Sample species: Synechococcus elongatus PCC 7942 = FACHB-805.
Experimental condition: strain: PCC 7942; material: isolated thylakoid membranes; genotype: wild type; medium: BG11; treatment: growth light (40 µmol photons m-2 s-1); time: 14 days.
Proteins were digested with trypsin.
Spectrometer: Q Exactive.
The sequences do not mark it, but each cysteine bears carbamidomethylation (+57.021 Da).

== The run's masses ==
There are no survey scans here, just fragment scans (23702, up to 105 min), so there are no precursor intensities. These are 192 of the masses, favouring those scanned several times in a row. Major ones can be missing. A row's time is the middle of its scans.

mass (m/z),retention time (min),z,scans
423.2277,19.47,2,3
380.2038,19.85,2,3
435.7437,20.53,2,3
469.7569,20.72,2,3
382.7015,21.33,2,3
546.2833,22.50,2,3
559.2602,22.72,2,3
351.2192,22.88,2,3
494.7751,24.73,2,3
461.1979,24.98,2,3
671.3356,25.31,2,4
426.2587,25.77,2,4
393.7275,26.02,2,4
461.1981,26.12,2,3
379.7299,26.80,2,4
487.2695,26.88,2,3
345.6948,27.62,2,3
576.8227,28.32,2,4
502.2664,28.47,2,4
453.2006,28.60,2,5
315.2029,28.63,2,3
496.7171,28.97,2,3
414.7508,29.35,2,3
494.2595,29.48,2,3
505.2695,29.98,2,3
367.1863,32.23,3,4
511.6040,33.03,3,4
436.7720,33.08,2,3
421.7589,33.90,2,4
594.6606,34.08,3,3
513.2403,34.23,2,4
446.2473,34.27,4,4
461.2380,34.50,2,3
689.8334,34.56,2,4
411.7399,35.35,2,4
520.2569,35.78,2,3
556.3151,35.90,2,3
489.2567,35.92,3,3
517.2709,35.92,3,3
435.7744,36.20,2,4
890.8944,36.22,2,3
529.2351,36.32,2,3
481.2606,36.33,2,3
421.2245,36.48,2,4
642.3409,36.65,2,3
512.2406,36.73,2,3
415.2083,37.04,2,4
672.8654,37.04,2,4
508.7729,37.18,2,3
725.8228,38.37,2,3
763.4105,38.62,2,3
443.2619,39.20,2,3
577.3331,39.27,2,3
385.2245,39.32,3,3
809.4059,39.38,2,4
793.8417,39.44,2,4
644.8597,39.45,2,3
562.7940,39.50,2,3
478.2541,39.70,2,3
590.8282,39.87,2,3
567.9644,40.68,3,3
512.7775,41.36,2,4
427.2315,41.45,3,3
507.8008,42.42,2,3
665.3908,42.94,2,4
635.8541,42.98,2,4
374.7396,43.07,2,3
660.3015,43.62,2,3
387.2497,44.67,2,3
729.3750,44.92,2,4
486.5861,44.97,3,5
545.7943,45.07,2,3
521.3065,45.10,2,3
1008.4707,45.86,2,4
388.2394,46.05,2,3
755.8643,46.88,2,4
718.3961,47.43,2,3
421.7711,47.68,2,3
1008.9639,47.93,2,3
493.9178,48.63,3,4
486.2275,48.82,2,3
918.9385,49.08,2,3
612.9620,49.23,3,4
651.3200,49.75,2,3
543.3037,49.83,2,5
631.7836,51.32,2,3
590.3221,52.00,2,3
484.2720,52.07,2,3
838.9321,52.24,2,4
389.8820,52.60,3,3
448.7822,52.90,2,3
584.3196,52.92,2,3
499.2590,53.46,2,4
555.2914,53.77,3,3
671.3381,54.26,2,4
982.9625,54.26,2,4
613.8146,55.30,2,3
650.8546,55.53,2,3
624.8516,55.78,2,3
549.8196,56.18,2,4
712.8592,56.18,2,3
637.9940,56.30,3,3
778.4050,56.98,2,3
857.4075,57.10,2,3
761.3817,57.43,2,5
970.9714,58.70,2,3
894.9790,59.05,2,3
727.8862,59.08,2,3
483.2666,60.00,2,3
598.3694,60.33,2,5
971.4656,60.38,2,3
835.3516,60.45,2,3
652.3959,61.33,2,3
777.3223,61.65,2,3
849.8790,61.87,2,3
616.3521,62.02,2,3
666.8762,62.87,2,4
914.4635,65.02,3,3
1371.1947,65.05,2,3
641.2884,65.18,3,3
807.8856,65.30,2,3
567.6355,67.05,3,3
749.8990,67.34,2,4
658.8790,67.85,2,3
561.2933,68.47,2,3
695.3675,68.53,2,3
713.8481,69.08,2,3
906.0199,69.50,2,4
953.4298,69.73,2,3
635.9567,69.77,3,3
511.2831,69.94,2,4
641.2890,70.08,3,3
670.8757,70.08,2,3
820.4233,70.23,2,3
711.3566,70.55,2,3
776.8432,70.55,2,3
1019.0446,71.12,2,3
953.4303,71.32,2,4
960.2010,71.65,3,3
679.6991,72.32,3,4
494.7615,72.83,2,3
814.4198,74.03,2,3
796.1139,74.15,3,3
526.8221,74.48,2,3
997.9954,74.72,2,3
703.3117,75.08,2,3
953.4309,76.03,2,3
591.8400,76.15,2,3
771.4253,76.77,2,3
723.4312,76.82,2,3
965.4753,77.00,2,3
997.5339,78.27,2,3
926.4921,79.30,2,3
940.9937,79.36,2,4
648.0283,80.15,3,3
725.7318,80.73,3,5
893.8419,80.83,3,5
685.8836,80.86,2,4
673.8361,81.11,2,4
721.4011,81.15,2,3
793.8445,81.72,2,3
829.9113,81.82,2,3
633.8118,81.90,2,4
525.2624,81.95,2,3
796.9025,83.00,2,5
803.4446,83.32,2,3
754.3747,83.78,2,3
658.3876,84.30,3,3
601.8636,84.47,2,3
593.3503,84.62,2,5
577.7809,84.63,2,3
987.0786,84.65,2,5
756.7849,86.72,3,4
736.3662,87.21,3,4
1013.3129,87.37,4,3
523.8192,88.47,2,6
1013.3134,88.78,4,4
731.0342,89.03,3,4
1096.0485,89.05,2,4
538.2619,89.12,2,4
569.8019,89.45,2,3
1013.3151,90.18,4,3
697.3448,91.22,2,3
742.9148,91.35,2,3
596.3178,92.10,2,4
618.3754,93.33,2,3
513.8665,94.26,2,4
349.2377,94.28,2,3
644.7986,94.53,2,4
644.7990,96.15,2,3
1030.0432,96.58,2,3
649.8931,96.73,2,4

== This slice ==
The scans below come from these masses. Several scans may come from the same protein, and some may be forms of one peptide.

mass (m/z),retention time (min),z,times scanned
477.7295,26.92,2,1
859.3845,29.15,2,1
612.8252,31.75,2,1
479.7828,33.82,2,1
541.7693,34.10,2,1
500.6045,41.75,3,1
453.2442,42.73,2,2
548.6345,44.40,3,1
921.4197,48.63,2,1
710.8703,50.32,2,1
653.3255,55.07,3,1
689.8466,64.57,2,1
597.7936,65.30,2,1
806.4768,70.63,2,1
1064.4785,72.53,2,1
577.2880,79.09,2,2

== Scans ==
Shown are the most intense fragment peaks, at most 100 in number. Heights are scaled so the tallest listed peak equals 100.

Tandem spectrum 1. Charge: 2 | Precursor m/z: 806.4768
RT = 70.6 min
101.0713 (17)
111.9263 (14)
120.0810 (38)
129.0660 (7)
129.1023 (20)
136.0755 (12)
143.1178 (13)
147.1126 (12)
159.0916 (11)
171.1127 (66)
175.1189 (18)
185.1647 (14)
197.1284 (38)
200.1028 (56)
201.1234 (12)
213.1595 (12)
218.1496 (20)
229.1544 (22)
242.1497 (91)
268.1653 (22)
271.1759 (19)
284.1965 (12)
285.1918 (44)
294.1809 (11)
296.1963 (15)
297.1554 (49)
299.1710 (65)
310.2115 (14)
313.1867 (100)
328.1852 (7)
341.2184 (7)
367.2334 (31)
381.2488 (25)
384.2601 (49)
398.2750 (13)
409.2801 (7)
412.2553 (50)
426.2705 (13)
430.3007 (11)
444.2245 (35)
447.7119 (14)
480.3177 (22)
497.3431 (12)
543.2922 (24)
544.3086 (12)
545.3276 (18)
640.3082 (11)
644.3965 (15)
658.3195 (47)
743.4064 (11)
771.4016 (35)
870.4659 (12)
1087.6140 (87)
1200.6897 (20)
Assignment: LGAAVLPAQFVDLVAK
Certainty: 99%
Peak labels:
* 313.1867 = b(4)
* 242.1497 = b(3)
* 1087.6140 = y(10)
* 171.1127 = b(2)
* 299.1710 = int(GAAV)
* 200.1028 = int(GAA)
* 412.2553 = b(5)
* 297.1554 = int(PAQ)
* 384.2601 = a(5)
* 658.3195 = int(PAQFVD)
* 285.1918 = a(4)
* 120.0810 = imm. F
* 444.2245 = int(PAQF)
* 381.2488 = int(AVLP)
* 543.2922 = int(PAQFV)
* 218.1496 = y(2)
* 1200.6897 = y(11)
* 129.1023 = y(1)-H2O
* 545.3276 = y(5)
* 101.0713 = imm. Q
* 644.3965 = y(6)
* 310.2115 = int(VLP)
* 143.1178 = a(2)
* 201.1234 = y(2)-NH3
* 544.3086 = y(10)++
* 284.1965 = int(AVL)
* 147.1126 = y(1)
* 430.3007 = y(4)
* 328.1852 = int(VDL)

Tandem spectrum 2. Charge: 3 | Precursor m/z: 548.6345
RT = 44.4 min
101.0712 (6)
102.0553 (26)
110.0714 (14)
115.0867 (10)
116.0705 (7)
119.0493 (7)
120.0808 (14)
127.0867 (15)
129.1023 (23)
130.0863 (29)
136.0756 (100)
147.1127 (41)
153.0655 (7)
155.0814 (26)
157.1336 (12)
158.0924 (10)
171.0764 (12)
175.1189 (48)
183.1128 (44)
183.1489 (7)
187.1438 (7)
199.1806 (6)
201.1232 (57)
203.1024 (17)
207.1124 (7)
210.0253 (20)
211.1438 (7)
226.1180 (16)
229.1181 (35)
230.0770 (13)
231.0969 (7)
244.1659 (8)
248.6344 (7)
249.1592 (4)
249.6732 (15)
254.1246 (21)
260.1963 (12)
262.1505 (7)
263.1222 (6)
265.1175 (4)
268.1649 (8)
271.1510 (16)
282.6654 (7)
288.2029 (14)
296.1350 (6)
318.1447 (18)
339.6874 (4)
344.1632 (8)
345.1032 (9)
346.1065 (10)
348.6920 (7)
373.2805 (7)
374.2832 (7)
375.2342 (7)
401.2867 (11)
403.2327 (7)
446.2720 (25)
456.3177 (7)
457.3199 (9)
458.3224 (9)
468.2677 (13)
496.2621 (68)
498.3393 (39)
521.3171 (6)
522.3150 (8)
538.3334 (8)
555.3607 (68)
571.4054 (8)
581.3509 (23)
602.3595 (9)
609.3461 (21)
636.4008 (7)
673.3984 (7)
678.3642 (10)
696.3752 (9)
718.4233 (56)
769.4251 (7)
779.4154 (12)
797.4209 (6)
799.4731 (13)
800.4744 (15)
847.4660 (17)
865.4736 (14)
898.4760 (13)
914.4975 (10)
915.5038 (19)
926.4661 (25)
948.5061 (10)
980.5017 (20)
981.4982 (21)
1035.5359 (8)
Assignment: NRPQISTEYGPLLR
Certainty: 99%
Peak labels:
* 136.0756 = imm. Y
* 496.2621 = b(4)
* 555.3607 = y(5)
* 201.1232 = int(IS)
* 718.4233 = y(6)
* 175.1189 = y(1)
* 183.1128 = int(IS-H2O)
* 498.3393 = y(4)
* 102.0553 = imm. E
* 155.0814 = int(GP)
* 926.4661 = b(8)
* 581.3509 = a(5)
* 254.1246 = b(2)-NH3
* 609.3461 = b(5)
* 318.1447 = int(YGP)
* 203.1024 = int(TE-CO)
* 847.4660 = y(7)
* 271.1510 = b(2)
* 226.1180 = int(PQ)
* 249.6732 = y(4)++
* 127.0867 = int(GP-CO)
* 288.2029 = y(2)
* 898.4760 = a(8)
* 468.2677 = a(4)
* 779.4154 = b(7)-H2O
* 401.2867 = y(3)
* 948.5061 = y(8)
* 158.0924 = y(1)-NH3
* 678.3642 = b(6)-H2O
* 696.3752 = b(6)
* 1035.5359 = y(9)
* 268.1649 = int(GPL)
* 538.3334 = y(5)-NH3
* 348.6920 = b(6)++
* 231.0969 = int(TE)
* 183.1489 = int(PL-CO)
* 248.6344 = b(4)++
* 769.4251 = a(7)
* 211.1438 = int(PL)
* 101.0712 = imm. Q
* 797.4209 = b(7)
* 339.6874 = b(6)-H2O++

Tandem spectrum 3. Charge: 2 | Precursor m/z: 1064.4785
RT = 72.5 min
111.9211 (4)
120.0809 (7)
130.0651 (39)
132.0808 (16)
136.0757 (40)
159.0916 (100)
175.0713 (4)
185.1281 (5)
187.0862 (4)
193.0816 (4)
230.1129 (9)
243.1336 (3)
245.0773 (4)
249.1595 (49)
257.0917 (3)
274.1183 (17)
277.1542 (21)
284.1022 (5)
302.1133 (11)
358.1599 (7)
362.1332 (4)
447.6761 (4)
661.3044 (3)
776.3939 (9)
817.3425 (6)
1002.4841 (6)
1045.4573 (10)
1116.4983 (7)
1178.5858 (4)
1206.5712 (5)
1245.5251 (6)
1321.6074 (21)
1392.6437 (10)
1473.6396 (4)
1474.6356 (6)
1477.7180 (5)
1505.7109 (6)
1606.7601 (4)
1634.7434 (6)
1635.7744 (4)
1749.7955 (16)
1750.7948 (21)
Assignment: YILDDRPEGFDALEDWSS
Certainty: 99%
Peak labels:
* 159.0916 = imm. W
* 249.1595 = a(2)
* 136.0757 = imm. Y
* 1750.7948 = b(15) M+1
* 277.1542 = b(2)
* 1321.6074 = b(11)
* 274.1183 = int(WS)
* 1749.7955 = b(15)
* 302.1133 = int(DW)
* 1392.6437 = b(12)
* 776.3939 = b(6)
* 358.1599 = int(LED)
* 120.0809 = imm. F
* 1634.7434 = b(14)
* 1002.4841 = b(8)
* 1505.7109 = b(13)
* 1206.5712 = b(10)
* 185.1281 = int(AL)
* 175.0713 = y(2)-H2O
* 193.0816 = y(2)
* 1178.5858 = a(10)
* 245.0773 = int(ED)
* 243.1336 = int(LE)
* 661.3044 = b(11)++

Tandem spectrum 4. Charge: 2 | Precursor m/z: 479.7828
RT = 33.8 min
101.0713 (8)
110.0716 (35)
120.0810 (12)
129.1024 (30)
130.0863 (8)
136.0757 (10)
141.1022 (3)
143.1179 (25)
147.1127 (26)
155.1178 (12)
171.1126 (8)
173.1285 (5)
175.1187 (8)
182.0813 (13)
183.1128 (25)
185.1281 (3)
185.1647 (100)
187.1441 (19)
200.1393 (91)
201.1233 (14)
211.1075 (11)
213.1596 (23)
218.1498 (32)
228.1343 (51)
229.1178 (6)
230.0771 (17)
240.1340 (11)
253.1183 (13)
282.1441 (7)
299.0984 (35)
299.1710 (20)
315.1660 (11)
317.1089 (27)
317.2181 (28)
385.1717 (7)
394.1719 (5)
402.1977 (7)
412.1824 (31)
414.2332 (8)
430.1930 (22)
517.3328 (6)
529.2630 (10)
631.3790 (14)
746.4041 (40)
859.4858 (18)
Assignment: VLDNSLVAK
Certainty: 99%
Peak labels:
* 185.1647 = a(2)
* 200.1393 = y(2)-H2O
* 746.4041 = y(7)
* 299.0984 = int(DNS-H2O)
* 218.1498 = y(2)
* 129.1024 = y(1)-H2O
* 317.2181 = y(3)
* 317.1089 = int(DNS)
* 147.1127 = y(1)
* 213.1596 = b(2)
* 430.1930 = int(LDNS)
* 859.4858 = y(8)
* 201.1233 = y(2)-NH3
* 631.3790 = y(6)
* 315.1660 = int(NSL)
* 529.2630 = b(5)
* 130.0863 = y(1)-NH3
* 414.2332 = int(NSLV)
* 517.3328 = y(5)

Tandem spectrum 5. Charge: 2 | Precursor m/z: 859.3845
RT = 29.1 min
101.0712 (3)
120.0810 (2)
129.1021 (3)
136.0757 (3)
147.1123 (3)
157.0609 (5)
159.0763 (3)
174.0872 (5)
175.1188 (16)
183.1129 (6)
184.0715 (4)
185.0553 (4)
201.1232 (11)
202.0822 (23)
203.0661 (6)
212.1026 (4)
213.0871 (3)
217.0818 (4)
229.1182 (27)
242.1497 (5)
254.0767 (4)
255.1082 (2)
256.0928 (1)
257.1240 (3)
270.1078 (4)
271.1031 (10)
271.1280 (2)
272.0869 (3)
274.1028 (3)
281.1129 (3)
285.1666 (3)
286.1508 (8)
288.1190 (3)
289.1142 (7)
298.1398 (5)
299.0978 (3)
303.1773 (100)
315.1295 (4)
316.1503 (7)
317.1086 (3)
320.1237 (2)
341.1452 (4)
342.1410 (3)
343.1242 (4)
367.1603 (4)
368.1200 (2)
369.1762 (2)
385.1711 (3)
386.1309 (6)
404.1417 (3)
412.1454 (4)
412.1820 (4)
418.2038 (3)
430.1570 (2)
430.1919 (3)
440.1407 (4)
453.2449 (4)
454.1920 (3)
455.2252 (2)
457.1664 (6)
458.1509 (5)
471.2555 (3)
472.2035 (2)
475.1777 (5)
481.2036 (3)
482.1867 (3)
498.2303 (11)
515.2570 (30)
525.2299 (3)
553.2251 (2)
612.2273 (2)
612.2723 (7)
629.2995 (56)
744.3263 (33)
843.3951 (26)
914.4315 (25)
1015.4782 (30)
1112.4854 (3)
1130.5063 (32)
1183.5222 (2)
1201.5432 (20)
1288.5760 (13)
Assignment: LDSNSADTAVDNPDQR
Certainty: 99%
Peak labels:
* 303.1773 = y(2)
* 629.2995 = y(5)
* 744.3263 = y(6)
* 1130.5063 = y(10)
* 515.2570 = y(4)
* 1015.4782 = y(9)
* 229.1182 = b(2)
* 843.3951 = y(7)
* 914.4315 = y(8)
* 202.0822 = int(SN)
* 1201.5432 = y(11)
* 175.1188 = y(1)
* 1288.5760 = y(12)
* 498.2303 = y(4)-NH3
* 201.1232 = a(2)
* 271.1031 = int(SNS-H2O)
* 286.1508 = y(2)-NH3
* 612.2723 = y(5)-NH3
* 316.1503 = b(3)
* 289.1142 = int(SNS)
* 203.0661 = int(DS)
* 298.1398 = b(3)-H2O
* 174.0872 = int(SN-CO)
* 341.1452 = int(PDQ)
* 185.0553 = int(DS-H2O)
* 212.1026 = int(NP)
* 184.0715 = int(SN-H2O)
* 270.1078 = int(ADT-H2O)
* 412.1820 = b(4)-H2O
* 217.0818 = int(DT)
* 317.1086 = int(DSN)
* 288.1190 = int(ADT)
* 274.1028 = int(SAD)
* 101.0712 = imm. Q
* 159.0763 = int(SA)
* 299.0978 = int(DSN-H2O)
* 418.2038 = y(3)
* 285.1666 = y(2)-H2O
* 430.1919 = b(4)
* 404.1417 = int(DSNS)
* 213.0871 = int(PD)
* 1183.5222 = y(11)-H2O
* 256.0928 = int(SAD-H2O)

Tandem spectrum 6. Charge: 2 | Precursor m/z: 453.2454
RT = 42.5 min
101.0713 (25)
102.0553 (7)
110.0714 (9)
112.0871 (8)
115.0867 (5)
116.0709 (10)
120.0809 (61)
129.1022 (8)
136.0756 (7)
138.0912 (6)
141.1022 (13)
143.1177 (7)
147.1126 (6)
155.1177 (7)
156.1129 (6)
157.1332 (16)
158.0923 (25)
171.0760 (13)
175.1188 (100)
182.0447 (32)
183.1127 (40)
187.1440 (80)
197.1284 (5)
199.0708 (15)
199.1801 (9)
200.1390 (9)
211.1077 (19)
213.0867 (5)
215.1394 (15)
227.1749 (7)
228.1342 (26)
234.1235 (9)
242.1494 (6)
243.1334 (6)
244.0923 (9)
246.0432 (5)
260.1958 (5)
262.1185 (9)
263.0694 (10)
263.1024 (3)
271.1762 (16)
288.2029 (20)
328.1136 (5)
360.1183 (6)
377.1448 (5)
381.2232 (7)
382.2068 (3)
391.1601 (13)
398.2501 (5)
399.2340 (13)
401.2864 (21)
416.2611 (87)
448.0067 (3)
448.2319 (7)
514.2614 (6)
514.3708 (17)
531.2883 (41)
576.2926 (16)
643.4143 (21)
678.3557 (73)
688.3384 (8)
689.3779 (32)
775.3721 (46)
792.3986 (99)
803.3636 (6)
Assignment: INFDQLR
Certainty: 99%
Peak labels:
* 175.1188 = y(1)
* 792.3986 = y(6)
* 416.2611 = y(3)
* 678.3557 = y(5)
* 120.0809 = imm. F
* 775.3721 = y(6)-NH3
* 531.2883 = y(4)
* 228.1342 = b(2)
* 158.0923 = y(1)-NH3
* 101.0713 = imm. Q
* 288.2029 = y(2)
* 211.1077 = b(2)-NH3
* 271.1762 = y(2)-NH3
* 391.1601 = int(FDQ)
* 399.2340 = y(3)-NH3
* 244.0923 = int(DQ)
* 200.1390 = a(2)
* 234.1235 = int(NF-CO)
* 262.1185 = int(NF)
* 112.0871 = imm. R-NH3
* 242.1494 = int(QL)
* 514.2614 = y(4)-NH3
* 398.2501 = y(3)-H2O
* 377.1448 = int(NFD)
* 263.1024 = int(FD)

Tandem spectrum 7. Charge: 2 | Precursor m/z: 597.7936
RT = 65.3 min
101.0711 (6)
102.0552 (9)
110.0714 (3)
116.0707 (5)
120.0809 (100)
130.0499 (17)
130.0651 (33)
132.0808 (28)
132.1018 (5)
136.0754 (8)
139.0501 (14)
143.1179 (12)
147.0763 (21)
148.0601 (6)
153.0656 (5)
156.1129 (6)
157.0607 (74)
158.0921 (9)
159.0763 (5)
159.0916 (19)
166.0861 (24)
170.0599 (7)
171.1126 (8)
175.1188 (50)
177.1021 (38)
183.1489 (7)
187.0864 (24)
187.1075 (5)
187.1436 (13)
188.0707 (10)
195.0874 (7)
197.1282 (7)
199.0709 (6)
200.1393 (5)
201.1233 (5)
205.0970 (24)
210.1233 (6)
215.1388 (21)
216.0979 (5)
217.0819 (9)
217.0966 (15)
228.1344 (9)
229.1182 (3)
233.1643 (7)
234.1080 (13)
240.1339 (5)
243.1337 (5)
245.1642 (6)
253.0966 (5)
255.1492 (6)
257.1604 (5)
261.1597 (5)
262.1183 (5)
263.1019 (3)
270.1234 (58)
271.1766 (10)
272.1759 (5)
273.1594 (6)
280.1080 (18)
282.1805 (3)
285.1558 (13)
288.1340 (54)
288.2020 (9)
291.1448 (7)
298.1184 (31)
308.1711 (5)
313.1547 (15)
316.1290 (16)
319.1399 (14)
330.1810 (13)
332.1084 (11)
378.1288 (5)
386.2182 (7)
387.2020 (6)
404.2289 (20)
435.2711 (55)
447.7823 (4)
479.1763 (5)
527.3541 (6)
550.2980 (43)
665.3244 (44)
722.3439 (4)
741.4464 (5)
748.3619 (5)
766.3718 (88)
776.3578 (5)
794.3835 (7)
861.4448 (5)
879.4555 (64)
Assignment: EWLTDDFLR
Certainty: 99%
Peak labels:
* 120.0809 = imm. F
* 766.3718 = y(6)
* 879.4555 = y(7)
* 435.2711 = y(3)
* 288.1340 = a(2)
* 175.1188 = y(1)
* 665.3244 = y(5)
* 550.2980 = y(4)
* 298.1184 = b(2)-H2O
* 215.1388 = int(LT)
* 159.0916 = imm. W
* 316.1290 = b(2)
* 187.1436 = int(LT-CO)
* 332.1084 = int(TDD)
* 271.1766 = y(2)-NH3
* 217.0819 = int(TD)
* 102.0552 = a(1)
* 288.2020 = y(2)
* 158.0921 = y(1)-NH3
* 233.1643 = int(FL-CO)
* 197.1282 = int(LT-H2O)
* 199.0709 = int(TD-H2O)
* 261.1597 = int(FL)
* 378.1288 = int(DDF)
* 479.1763 = int(TDDF)
* 748.3619 = y(6)-H2O
* 861.4448 = y(7)-H2O
* 263.1019 = int(DF)

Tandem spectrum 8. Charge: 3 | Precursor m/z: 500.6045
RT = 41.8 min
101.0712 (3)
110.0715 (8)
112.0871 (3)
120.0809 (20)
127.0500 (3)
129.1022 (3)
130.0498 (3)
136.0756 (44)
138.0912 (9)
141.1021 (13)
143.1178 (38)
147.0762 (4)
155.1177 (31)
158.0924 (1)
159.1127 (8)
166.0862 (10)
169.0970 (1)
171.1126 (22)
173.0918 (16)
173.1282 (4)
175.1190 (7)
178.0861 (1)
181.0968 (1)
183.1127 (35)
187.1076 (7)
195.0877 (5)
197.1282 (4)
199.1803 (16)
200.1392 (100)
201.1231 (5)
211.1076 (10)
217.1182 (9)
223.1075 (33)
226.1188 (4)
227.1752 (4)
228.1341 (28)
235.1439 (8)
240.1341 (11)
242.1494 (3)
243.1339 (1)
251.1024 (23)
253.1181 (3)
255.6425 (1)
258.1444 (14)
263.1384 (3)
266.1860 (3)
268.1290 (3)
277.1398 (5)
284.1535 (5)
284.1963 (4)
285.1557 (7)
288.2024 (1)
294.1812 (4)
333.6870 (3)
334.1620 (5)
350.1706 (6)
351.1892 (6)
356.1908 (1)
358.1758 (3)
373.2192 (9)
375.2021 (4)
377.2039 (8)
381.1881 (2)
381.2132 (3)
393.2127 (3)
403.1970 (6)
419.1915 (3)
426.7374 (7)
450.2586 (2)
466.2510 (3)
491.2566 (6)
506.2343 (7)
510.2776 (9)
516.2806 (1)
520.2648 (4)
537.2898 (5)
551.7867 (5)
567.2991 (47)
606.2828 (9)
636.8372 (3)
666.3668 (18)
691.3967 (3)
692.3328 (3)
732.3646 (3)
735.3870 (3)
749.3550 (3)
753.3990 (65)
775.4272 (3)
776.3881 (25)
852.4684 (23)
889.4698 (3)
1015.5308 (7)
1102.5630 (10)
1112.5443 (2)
Assignment: NLGISYVSVGHRPT
Certainty: 99%
Peak labels:
* 200.1392 = a(2)
* 753.3990 = y(7)
* 567.2991 = y(5)
* 136.0756 = imm. Y
* 143.1178 = int(LG-CO)
* 183.1127 = int(IS-H2O)
* 223.1075 = int(SY-CO)
* 228.1341 = b(2)
* 251.1024 = int(SY)
* 852.4684 = y(8)
* 171.1126 = int(LG)
* 666.3668 = y(6)
* 258.1444 = int(GIS)
* 240.1341 = int(GIS-H2O)
* 1102.5630 = y(10)
* 211.1076 = b(2)-NH3
* 217.1182 = y(2)
* 510.2776 = y(4)
* 373.2192 = y(3)
* 159.1127 = int(VS-CO)
* 235.1439 = int(YV-CO)
* 110.0715 = imm. H
* 377.2039 = y(7)++
* 285.1557 = b(3)
* 1015.5308 = y(9)
* 187.1076 = int(VS)
* 426.7374 = y(8)++
* 350.1706 = int(SYV)
* 351.1892 = int(GHR)
* 195.0877 = int(GH)
* 551.7867 = y(10)++
* 284.1535 = y(5)++
* 201.1231 = int(IS)
* 173.1282 = int(IS-CO)
* 284.1963 = int(LGI)
* 636.8372 = y(12)++
* 112.0871 = imm. R-NH3
* 268.1290 = b(3)-NH3
* 381.2132 = b(4)-NH3
* 333.6870 = y(6)++
* 263.1384 = int(YV)
* 735.3870 = y(7)-H2O
* 381.1881 = int(SVGH)
* 450.2586 = int(VGHR)
* 356.1908 = y(3)-NH3
* 169.0970 = int(VS-H2O)
* 255.6425 = y(4)++

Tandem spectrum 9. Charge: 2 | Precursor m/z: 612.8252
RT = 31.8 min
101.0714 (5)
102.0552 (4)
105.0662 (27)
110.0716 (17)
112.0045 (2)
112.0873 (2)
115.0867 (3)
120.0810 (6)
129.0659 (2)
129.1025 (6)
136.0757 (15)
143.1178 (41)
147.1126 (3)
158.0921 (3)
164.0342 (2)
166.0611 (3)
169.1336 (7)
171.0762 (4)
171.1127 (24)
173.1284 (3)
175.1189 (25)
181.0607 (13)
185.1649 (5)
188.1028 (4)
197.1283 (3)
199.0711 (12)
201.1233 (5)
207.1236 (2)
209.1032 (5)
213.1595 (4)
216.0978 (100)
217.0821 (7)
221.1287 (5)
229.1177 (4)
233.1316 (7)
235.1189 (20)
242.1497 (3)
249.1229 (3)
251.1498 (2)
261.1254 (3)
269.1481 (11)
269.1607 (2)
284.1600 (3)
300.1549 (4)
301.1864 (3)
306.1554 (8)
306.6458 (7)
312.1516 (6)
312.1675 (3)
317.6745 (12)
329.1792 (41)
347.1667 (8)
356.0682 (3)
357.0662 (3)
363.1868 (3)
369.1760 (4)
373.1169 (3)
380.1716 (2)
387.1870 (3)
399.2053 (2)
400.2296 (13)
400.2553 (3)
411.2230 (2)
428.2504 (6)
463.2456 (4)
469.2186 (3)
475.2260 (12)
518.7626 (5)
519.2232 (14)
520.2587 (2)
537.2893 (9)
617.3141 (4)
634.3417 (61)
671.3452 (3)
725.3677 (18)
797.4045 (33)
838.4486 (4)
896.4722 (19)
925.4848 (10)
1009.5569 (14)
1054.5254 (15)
Assignment: SQLVYPHAPGR
Certainty: 90%
Peak labels:
* 216.0978 = b(2)
* 634.3417 = y(6)
* 329.1792 = b(3)
* 797.4045 = y(7)
* 175.1189 = y(1)
* 235.1189 = int(PH)
* 110.0716 = imm. H
* 136.0757 = imm. Y
* 1009.5569 = y(9)
* 400.2296 = y(4)
* 199.0711 = b(2)-NH3
* 317.6745 = y(6)++
* 269.1481 = y(5)++
* 537.2893 = y(5)
* 306.1554 = int(PHA)
* 428.2504 = b(4)
* 312.1516 = b(3)-NH3
* 185.1649 = int(LV-CO)
* 209.1032 = int(HA)
* 101.0714 = imm. Q
* 213.1595 = int(LV)
* 617.3141 = y(6)-NH3
* 188.1028 = a(2)
* 312.1675 = y(3)-NH3
* 400.2553 = a(4)
* 469.2186 = int(YPHA)
* 158.0921 = y(1)-NH3
* 671.3452 = b(6)-NH3
* 261.1254 = int(YP)
* 301.1864 = a(3)
* 242.1497 = int(QL)
* 207.1236 = int(PH-CO)
* 112.0873 = imm. R-NH3
* 520.2587 = y(5)-NH3
* 411.2230 = b(4)-NH3
* 399.2053 = y(7)++

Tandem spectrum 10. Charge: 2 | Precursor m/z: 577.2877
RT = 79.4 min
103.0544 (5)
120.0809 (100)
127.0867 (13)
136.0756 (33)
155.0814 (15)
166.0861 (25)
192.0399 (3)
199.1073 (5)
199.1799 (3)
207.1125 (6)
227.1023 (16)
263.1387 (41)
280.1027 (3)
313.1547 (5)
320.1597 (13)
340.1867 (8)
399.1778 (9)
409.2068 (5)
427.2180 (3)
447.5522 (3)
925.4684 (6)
Assignment: none found

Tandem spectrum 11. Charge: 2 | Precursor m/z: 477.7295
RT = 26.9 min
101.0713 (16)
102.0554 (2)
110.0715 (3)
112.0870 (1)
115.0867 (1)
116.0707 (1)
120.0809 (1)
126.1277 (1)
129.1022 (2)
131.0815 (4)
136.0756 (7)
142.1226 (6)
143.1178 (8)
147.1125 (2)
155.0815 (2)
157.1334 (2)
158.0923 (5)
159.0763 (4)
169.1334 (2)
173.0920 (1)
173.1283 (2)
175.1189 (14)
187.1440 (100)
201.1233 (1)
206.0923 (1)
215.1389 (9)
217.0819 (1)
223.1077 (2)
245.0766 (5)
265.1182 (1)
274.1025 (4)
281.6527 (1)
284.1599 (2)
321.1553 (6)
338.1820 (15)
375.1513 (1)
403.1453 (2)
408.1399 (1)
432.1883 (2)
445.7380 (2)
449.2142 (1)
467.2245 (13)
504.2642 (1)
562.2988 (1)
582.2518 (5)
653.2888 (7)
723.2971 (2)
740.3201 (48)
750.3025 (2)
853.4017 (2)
Assignment: TLSADEYR
Certainty: 99%
Peak labels:
* 187.1440 = a(2)
* 740.3201 = y(6)
* 338.1820 = y(2)
* 175.1189 = y(1)
* 467.2245 = y(3)
* 215.1389 = b(2)
* 136.0756 = imm. Y
* 653.2888 = y(5)
* 321.1553 = y(2)-NH3
* 582.2518 = y(4)
* 158.0923 = y(1)-NH3
* 245.0766 = int(DE)
* 131.0815 = int(SA-CO)
* 274.1025 = int(SAD)
* 159.0763 = int(SA)
* 403.1453 = int(SADE)
* 284.1599 = b(3)-H2O
* 723.2971 = y(6)-NH3
* 102.0554 = imm. E
* 853.4017 = y(7)
* 173.1283 = int(LS-CO)
* 112.0870 = imm. R-NH3
* 449.2142 = y(3)-H2O
* 408.1399 = int(DEY)
* 201.1233 = int(LS)
* 217.0819 = int(DE-CO)

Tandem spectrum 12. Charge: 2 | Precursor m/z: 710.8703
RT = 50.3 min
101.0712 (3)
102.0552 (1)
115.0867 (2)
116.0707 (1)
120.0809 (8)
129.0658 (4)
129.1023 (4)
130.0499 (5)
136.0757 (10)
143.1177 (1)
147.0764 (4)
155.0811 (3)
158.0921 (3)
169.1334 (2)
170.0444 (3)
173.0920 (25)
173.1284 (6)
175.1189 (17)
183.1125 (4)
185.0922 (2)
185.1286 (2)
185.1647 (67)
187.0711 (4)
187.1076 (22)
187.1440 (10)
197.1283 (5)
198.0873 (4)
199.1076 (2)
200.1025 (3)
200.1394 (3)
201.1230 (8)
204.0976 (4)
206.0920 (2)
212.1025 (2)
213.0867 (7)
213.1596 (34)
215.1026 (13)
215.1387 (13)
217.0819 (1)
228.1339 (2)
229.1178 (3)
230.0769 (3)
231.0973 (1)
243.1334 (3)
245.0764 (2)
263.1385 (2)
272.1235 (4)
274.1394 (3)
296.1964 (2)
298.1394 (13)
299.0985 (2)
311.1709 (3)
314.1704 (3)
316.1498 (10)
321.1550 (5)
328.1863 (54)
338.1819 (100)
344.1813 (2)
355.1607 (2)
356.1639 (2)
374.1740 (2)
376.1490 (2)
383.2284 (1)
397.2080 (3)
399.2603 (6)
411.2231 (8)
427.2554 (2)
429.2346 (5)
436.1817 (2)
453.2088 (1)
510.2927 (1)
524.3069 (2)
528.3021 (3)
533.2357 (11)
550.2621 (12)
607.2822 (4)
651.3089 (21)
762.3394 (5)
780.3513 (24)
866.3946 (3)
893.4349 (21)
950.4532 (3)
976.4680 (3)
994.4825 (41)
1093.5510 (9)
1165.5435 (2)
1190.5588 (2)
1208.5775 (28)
Assignment: LVDVTLETPDYR
Certainty: 99%
Peak labels:
* 338.1819 = y(2)
* 185.1647 = a(2)
* 328.1863 = b(3)
* 994.4825 = y(8)
* 213.1596 = b(2)
* 1208.5775 = y(10)
* 780.3513 = y(6)
* 187.1076 = int(VD-CO)
* 651.3089 = y(5)
* 893.4349 = y(7)
* 175.1189 = y(1)
* 298.1394 = int(DVT-H2O)
* 215.1026 = int(VD)
* 215.1387 = int(TL)
* 550.2621 = y(4)
* 533.2357 = y(4)-NH3
* 316.1498 = int(DVT)
* 187.1440 = int(TL-CO)
* 136.0757 = imm. Y
* 1093.5510 = y(9)
* 201.1230 = int(VT)
* 213.0867 = int(PD)
* 173.1284 = int(VT-CO)
* 399.2603 = a(4)
* 321.1550 = y(2)-NH3
* 197.1283 = int(TL-H2O)
* 429.2346 = int(DVTL)
* 762.3394 = y(6)-H2O
* 183.1125 = int(VT-H2O)
* 976.4680 = y(8)-H2O
* 158.0921 = y(1)-NH3
* 243.1334 = int(LE)
* 314.1704 = int(VDV)
* 528.3021 = b(5)
* 344.1813 = int(TLE)
* 436.1817 = y(3)-NH3
* 1190.5588 = y(10)-H2O
* 185.0922 = int(PD-CO)
* 427.2554 = b(4)
* 199.1076 = int(TP)
* 376.1490 = int(PDY)
* 102.0552 = imm. E
* 510.2927 = b(5)-H2O
* 453.2088 = y(3)
* 231.0973 = int(ET)

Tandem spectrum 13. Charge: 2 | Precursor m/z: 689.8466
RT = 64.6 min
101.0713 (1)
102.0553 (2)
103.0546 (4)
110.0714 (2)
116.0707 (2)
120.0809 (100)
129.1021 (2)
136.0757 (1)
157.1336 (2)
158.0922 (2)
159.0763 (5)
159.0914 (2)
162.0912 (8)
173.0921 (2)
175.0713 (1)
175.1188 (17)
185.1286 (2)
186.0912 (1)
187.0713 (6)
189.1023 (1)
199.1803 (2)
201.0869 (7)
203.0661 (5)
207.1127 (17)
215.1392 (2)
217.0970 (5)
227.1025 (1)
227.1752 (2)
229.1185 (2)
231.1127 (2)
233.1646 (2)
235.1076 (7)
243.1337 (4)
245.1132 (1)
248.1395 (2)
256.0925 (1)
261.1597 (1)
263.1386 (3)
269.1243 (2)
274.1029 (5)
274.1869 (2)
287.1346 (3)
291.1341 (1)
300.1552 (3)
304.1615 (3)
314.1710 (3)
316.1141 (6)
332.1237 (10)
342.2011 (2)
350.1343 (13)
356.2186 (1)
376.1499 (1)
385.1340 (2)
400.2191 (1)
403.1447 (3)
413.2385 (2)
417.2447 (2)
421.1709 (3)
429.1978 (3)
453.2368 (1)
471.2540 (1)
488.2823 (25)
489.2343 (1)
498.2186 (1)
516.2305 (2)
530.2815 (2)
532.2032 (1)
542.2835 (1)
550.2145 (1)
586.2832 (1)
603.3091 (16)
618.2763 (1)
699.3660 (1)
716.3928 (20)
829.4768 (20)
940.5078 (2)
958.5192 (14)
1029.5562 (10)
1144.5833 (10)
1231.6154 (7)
Assignment: FSDAELLDALER
Certainty: 99%
Peak labels:
* 120.0809 = imm. F
* 488.2823 = y(4)
* 829.4768 = y(7)
* 716.3928 = y(6)
* 175.1188 = y(1)
* 207.1127 = a(2)
* 603.3091 = y(5)
* 958.5192 = y(8)
* 350.1343 = b(3)
* 1029.5562 = y(9)
* 332.1237 = b(3)-H2O
* 1144.5833 = y(10)
* 201.0869 = int(AE)
* 235.1076 = b(2)
* 1231.6154 = y(11)
* 316.1141 = int(DAE)
* 187.0713 = int(DA)
* 274.1029 = int(SDA)
* 217.0970 = b(2)-H2O
* 159.0763 = int(DA-CO)
* 203.0661 = int(SD)
* 243.1337 = int(EL)
* 300.1552 = int(LDA)
* 403.1447 = int(SDAE)
* 429.1978 = int(DAEL)
* 304.1615 = y(2)
* 314.1710 = int(AEL)
* 421.1709 = b(4)
* 287.1346 = y(2)-NH3
* 417.2447 = y(3)
* 102.0553 = imm. E
* 940.5078 = y(8)-H2O
* 157.1336 = int(AL-CO)
* 215.1392 = int(EL-CO)
* 229.1185 = int(LD)
* 185.1286 = int(AL)
* 413.2385 = int(LLDA)
* 342.2011 = int(LLD)
* 199.1803 = int(LL-CO)
* 173.0921 = int(AE-CO)
* 158.0922 = y(1)-NH3
* 227.1752 = int(LL)
* 550.2145 = b(5)
* 586.2832 = y(5)-NH3
* 175.0713 = int(SD-CO)
* 400.2191 = y(3)-NH3
* 256.0925 = int(SDA-H2O)
* 471.2540 = y(4)-NH3
* 532.2032 = b(5)-H2O
* 699.3660 = y(6)-NH3
* 356.2186 = int(ELL)

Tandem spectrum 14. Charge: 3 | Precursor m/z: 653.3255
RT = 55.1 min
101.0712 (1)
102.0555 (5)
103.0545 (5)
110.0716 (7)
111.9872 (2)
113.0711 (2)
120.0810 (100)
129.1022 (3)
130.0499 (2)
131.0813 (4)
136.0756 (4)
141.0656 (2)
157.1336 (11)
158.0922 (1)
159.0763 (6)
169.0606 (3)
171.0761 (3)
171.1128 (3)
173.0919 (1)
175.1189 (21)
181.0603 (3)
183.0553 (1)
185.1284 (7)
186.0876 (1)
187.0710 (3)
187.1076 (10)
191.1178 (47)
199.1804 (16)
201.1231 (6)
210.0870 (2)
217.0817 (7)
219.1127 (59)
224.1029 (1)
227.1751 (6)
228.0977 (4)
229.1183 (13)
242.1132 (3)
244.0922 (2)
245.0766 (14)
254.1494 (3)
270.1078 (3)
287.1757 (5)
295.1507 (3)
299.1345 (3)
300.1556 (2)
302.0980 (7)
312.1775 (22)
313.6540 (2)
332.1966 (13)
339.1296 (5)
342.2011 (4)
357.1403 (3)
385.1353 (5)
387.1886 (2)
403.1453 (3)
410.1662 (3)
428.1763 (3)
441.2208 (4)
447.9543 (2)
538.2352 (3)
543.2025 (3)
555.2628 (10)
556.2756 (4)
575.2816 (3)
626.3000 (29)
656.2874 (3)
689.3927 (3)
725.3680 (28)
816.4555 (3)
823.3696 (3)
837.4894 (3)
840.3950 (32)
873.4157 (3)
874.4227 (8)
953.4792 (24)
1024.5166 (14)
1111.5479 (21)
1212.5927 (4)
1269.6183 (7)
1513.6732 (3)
Assignment: FAILDEGTSALDVANEHR
Certainty: 99%
Peak labels:
* 120.0810 = imm. F
* 219.1127 = b(2)
* 191.1178 = a(2)
* 840.3950 = y(7)
* 626.3000 = y(5)
* 725.3680 = y(6)
* 953.4792 = y(8)
* 312.1775 = y(2)
* 175.1189 = y(1)
* 1111.5479 = y(10)
* 199.1804 = int(IL-CO)
* 1024.5166 = y(9)
* 245.0766 = int(DE)
* 332.1966 = b(3)
* 229.1183 = int(LD)
* 157.1336 = int(AI-CO)
* 555.2628 = y(4)
* 1269.6183 = y(12)
* 185.1284 = int(AI)
* 217.0817 = int(DE-CO)
* 302.0980 = int(DEG)
* 110.0716 = imm. H
* 201.1231 = int(LD-CO)
* 227.1751 = int(IL)
* 159.0763 = int(GT)
* 102.0555 = imm. E
* 131.0813 = int(GT-CO)
* 556.2756 = y(10)++
* 1212.5927 = y(11)
* 441.2208 = y(3)
* 342.2011 = int(ILD)
* 823.3696 = y(7)-NH3
* 1513.6732 = y(14)
* 538.2352 = y(4)-NH3
* 171.1128 = int(VA)
* 169.0606 = int(EG-H2O)
* 187.0710 = int(EG)
* 295.1507 = y(2)-NH3
* 403.1453 = int(DEGT)
* 313.6540 = y(5)++
* 300.1556 = int(ALD)
* 244.0922 = int(NE)
* 141.0656 = int(GT-H2O)
* 387.1886 = int(SALD)
* 186.0876 = int(AN)
* 158.0922 = y(1)-NH3

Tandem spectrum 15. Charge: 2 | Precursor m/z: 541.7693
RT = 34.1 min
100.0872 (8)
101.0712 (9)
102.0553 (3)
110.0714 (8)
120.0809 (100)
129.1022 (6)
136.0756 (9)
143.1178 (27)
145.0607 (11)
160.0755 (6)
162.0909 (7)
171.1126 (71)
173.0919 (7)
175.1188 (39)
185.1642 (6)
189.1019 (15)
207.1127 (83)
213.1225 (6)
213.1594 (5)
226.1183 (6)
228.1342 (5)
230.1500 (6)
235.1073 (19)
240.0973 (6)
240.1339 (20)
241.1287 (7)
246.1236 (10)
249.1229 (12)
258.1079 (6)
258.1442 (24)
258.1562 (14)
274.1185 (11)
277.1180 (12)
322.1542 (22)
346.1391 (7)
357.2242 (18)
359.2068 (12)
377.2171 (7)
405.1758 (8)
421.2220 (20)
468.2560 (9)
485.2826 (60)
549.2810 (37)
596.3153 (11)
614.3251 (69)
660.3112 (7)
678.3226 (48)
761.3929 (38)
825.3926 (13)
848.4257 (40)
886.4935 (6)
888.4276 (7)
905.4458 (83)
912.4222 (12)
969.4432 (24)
Assignment: LGSFEQVM[+15.9949]R
Certainty: 99%
Peak labels:
* 120.0809 = imm. F
* 207.1127 = int(SF-CO)
* 905.4458 = y(8)-CH4SO
* 171.1126 = b(2)
* 614.3251 = y(5)-CH4SO
* 485.2826 = y(4)-CH4SO
* 678.3226 = y(5)
* 848.4257 = y(7)-CH4SO
* 175.1188 = y(1)
* 761.3929 = y(6)-CH4SO
* 549.2810 = y(4)
* 143.1178 = a(2)
* 258.1442 = b(3)
* 969.4432 = y(8)
* 322.1542 = y(2)
* 240.1339 = b(3)-H2O
* 421.2220 = y(3)
* 235.1073 = int(SF)
* 357.2242 = y(3)-CH4SO
* 258.1562 = y(2)-CH4SO
* 825.3926 = y(6)
* 249.1229 = int(FE-CO)
* 277.1180 = int(FE)
* 912.4222 = y(7)
* 145.0607 = int(GS)
* 101.0712 = imm. Q
* 405.1758 = int(FEQ)
* 660.3112 = y(5)-H2O
* 240.0973 = int(EQ-H2O)
* 258.1079 = int(EQ)
* 230.1500 = a(3)
* 228.1342 = int(QV)
* 102.0553 = imm. E

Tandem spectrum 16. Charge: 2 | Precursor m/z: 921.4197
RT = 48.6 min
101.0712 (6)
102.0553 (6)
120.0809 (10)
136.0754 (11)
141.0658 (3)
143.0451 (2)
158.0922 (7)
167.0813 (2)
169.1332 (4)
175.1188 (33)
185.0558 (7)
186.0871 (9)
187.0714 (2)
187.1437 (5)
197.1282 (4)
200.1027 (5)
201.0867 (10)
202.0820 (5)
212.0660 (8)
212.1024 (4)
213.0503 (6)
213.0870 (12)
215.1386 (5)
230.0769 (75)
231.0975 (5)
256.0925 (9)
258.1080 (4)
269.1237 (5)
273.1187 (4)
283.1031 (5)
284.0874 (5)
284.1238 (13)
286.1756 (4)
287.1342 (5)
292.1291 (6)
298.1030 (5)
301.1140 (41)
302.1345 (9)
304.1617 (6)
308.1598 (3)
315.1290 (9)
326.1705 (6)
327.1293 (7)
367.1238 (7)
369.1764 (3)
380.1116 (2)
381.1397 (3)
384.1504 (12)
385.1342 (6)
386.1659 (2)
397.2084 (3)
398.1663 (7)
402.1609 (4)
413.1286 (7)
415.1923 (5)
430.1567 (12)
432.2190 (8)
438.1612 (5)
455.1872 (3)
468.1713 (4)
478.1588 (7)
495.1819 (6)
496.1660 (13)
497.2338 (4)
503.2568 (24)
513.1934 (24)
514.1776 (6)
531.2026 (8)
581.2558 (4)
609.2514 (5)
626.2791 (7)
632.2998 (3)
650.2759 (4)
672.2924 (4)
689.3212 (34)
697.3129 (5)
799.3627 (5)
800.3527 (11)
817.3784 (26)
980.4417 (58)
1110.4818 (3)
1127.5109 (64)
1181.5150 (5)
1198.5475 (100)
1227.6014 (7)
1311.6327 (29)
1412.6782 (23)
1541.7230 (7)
Assignment: DNAETIAFYQGEAQER
Certainty: 99%
Peak labels:
* 1198.5475 = y(10)
* 230.0769 = b(2)
* 1127.5109 = y(9)
* 980.4417 = y(8)
* 301.1140 = b(3)
* 689.3212 = y(6)
* 175.1188 = y(1)
* 1311.6327 = y(11)
* 817.3784 = y(7)
* 513.1934 = b(5)-H2O
* 503.2568 = y(4)
* 1412.6782 = y(12)
* 284.1238 = int(AET-H2O)
* 430.1567 = b(4)
* 213.0870 = int(ET-H2O)
* 136.0754 = imm. Y
* 800.3527 = y(7)-NH3
* 120.0809 = imm. F
* 201.0867 = int(AE)
* 186.0871 = int(NA)
* 302.1345 = int(AET)
* 315.1290 = int(NAE)
* 531.2026 = b(5)
* 212.0660 = b(2)-H2O
* 432.2190 = y(3)
* 626.2791 = b(6)-H2O
* 158.0922 = y(1)-NH3
* 1541.7230 = y(13)
* 413.1286 = b(4)-NH3
* 213.0503 = b(2)-NH3
* 101.0712 = imm. Q
* 304.1617 = y(2)
* 292.1291 = int(YQ)
* 514.1776 = b(5)-NH3
* 102.0553 = imm. E
* 215.1386 = int(TI)
* 287.1342 = y(2)-NH3
* 200.1027 = int(AQ)
* 415.1923 = y(3)-NH3
* 284.0874 = b(3)-NH3
* 187.1437 = int(TI-CO)
* 799.3627 = y(7)-H2O
* 231.0975 = int(ET)
* 202.0820 = a(2)
* 1181.5150 = y(10)-NH3
* 283.1031 = b(3)-H2O
* 697.3129 = b(7)-H2O
* 286.1756 = int(TIA)
* 402.1609 = a(4)
* 273.1187 = a(3)
* 197.1282 = int(TI-H2O)
* 672.2924 = y(6)-NH3
* 258.1080 = int(QE)
* 1110.4818 = y(9)-NH3
* 632.2998 = y(5)
* 386.1659 = int(QGEA)
* 187.0714 = int(GE)

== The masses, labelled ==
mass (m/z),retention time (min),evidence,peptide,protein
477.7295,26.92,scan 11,TLSADEYR,ATPase (Q31QL5)
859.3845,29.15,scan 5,LDSNSADTAVDNPDQR,ATPase (Q31QL5)
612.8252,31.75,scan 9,SQLVYPHAPGR,ATPase (Q31QL5)
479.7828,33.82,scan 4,VLDNSLVAK,ATPase (Q31QL5)
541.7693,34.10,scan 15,LGSFEQVM[+15.9949]R,ATPase (Q31QL5)
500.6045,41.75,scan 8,NLGISYVSVGHRPT,ATPase (Q31QL5)
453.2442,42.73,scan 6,INFDQLR,ATPase (Q31QL5)
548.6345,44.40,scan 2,NRPQISTEYGPLLR,ATPase (Q31QL5)
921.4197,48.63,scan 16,DNAETIAFYQGEAQER,ATPase (Q31QL5)
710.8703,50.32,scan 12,LVDVTLETPDYR,ATPase (Q31QL5)
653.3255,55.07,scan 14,FAILDEGTSALDVANEHR,ATPase (Q31QL5)
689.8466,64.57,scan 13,FSDAELLDALER,ATPase (Q31QL5)
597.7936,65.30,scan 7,EWLTDDFLR,ATPase (Q31QL5)
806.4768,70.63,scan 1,LGAAVLPAQFVDLVAK,ATPase (Q31QL5)
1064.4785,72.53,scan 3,YILDDRPEGFDALEDWSS,ATPase (Q31QL5)
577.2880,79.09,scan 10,not assigned,-

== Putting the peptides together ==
- Scans 1, 2, 3, 4, 5, 6, 7, 8, 9, 11, 12, 13, 14, 15 and 16: 15 peptides of ATPase (Synpcc7942_0622, Q31QL5). These scans cover residues 65-80, 149-157, 196-204, 215-230, 295-301, 315-330, 421-429, 439-464, 533-555, 560-577, 599-616, 623-636 and 655-662 of its 665 residues.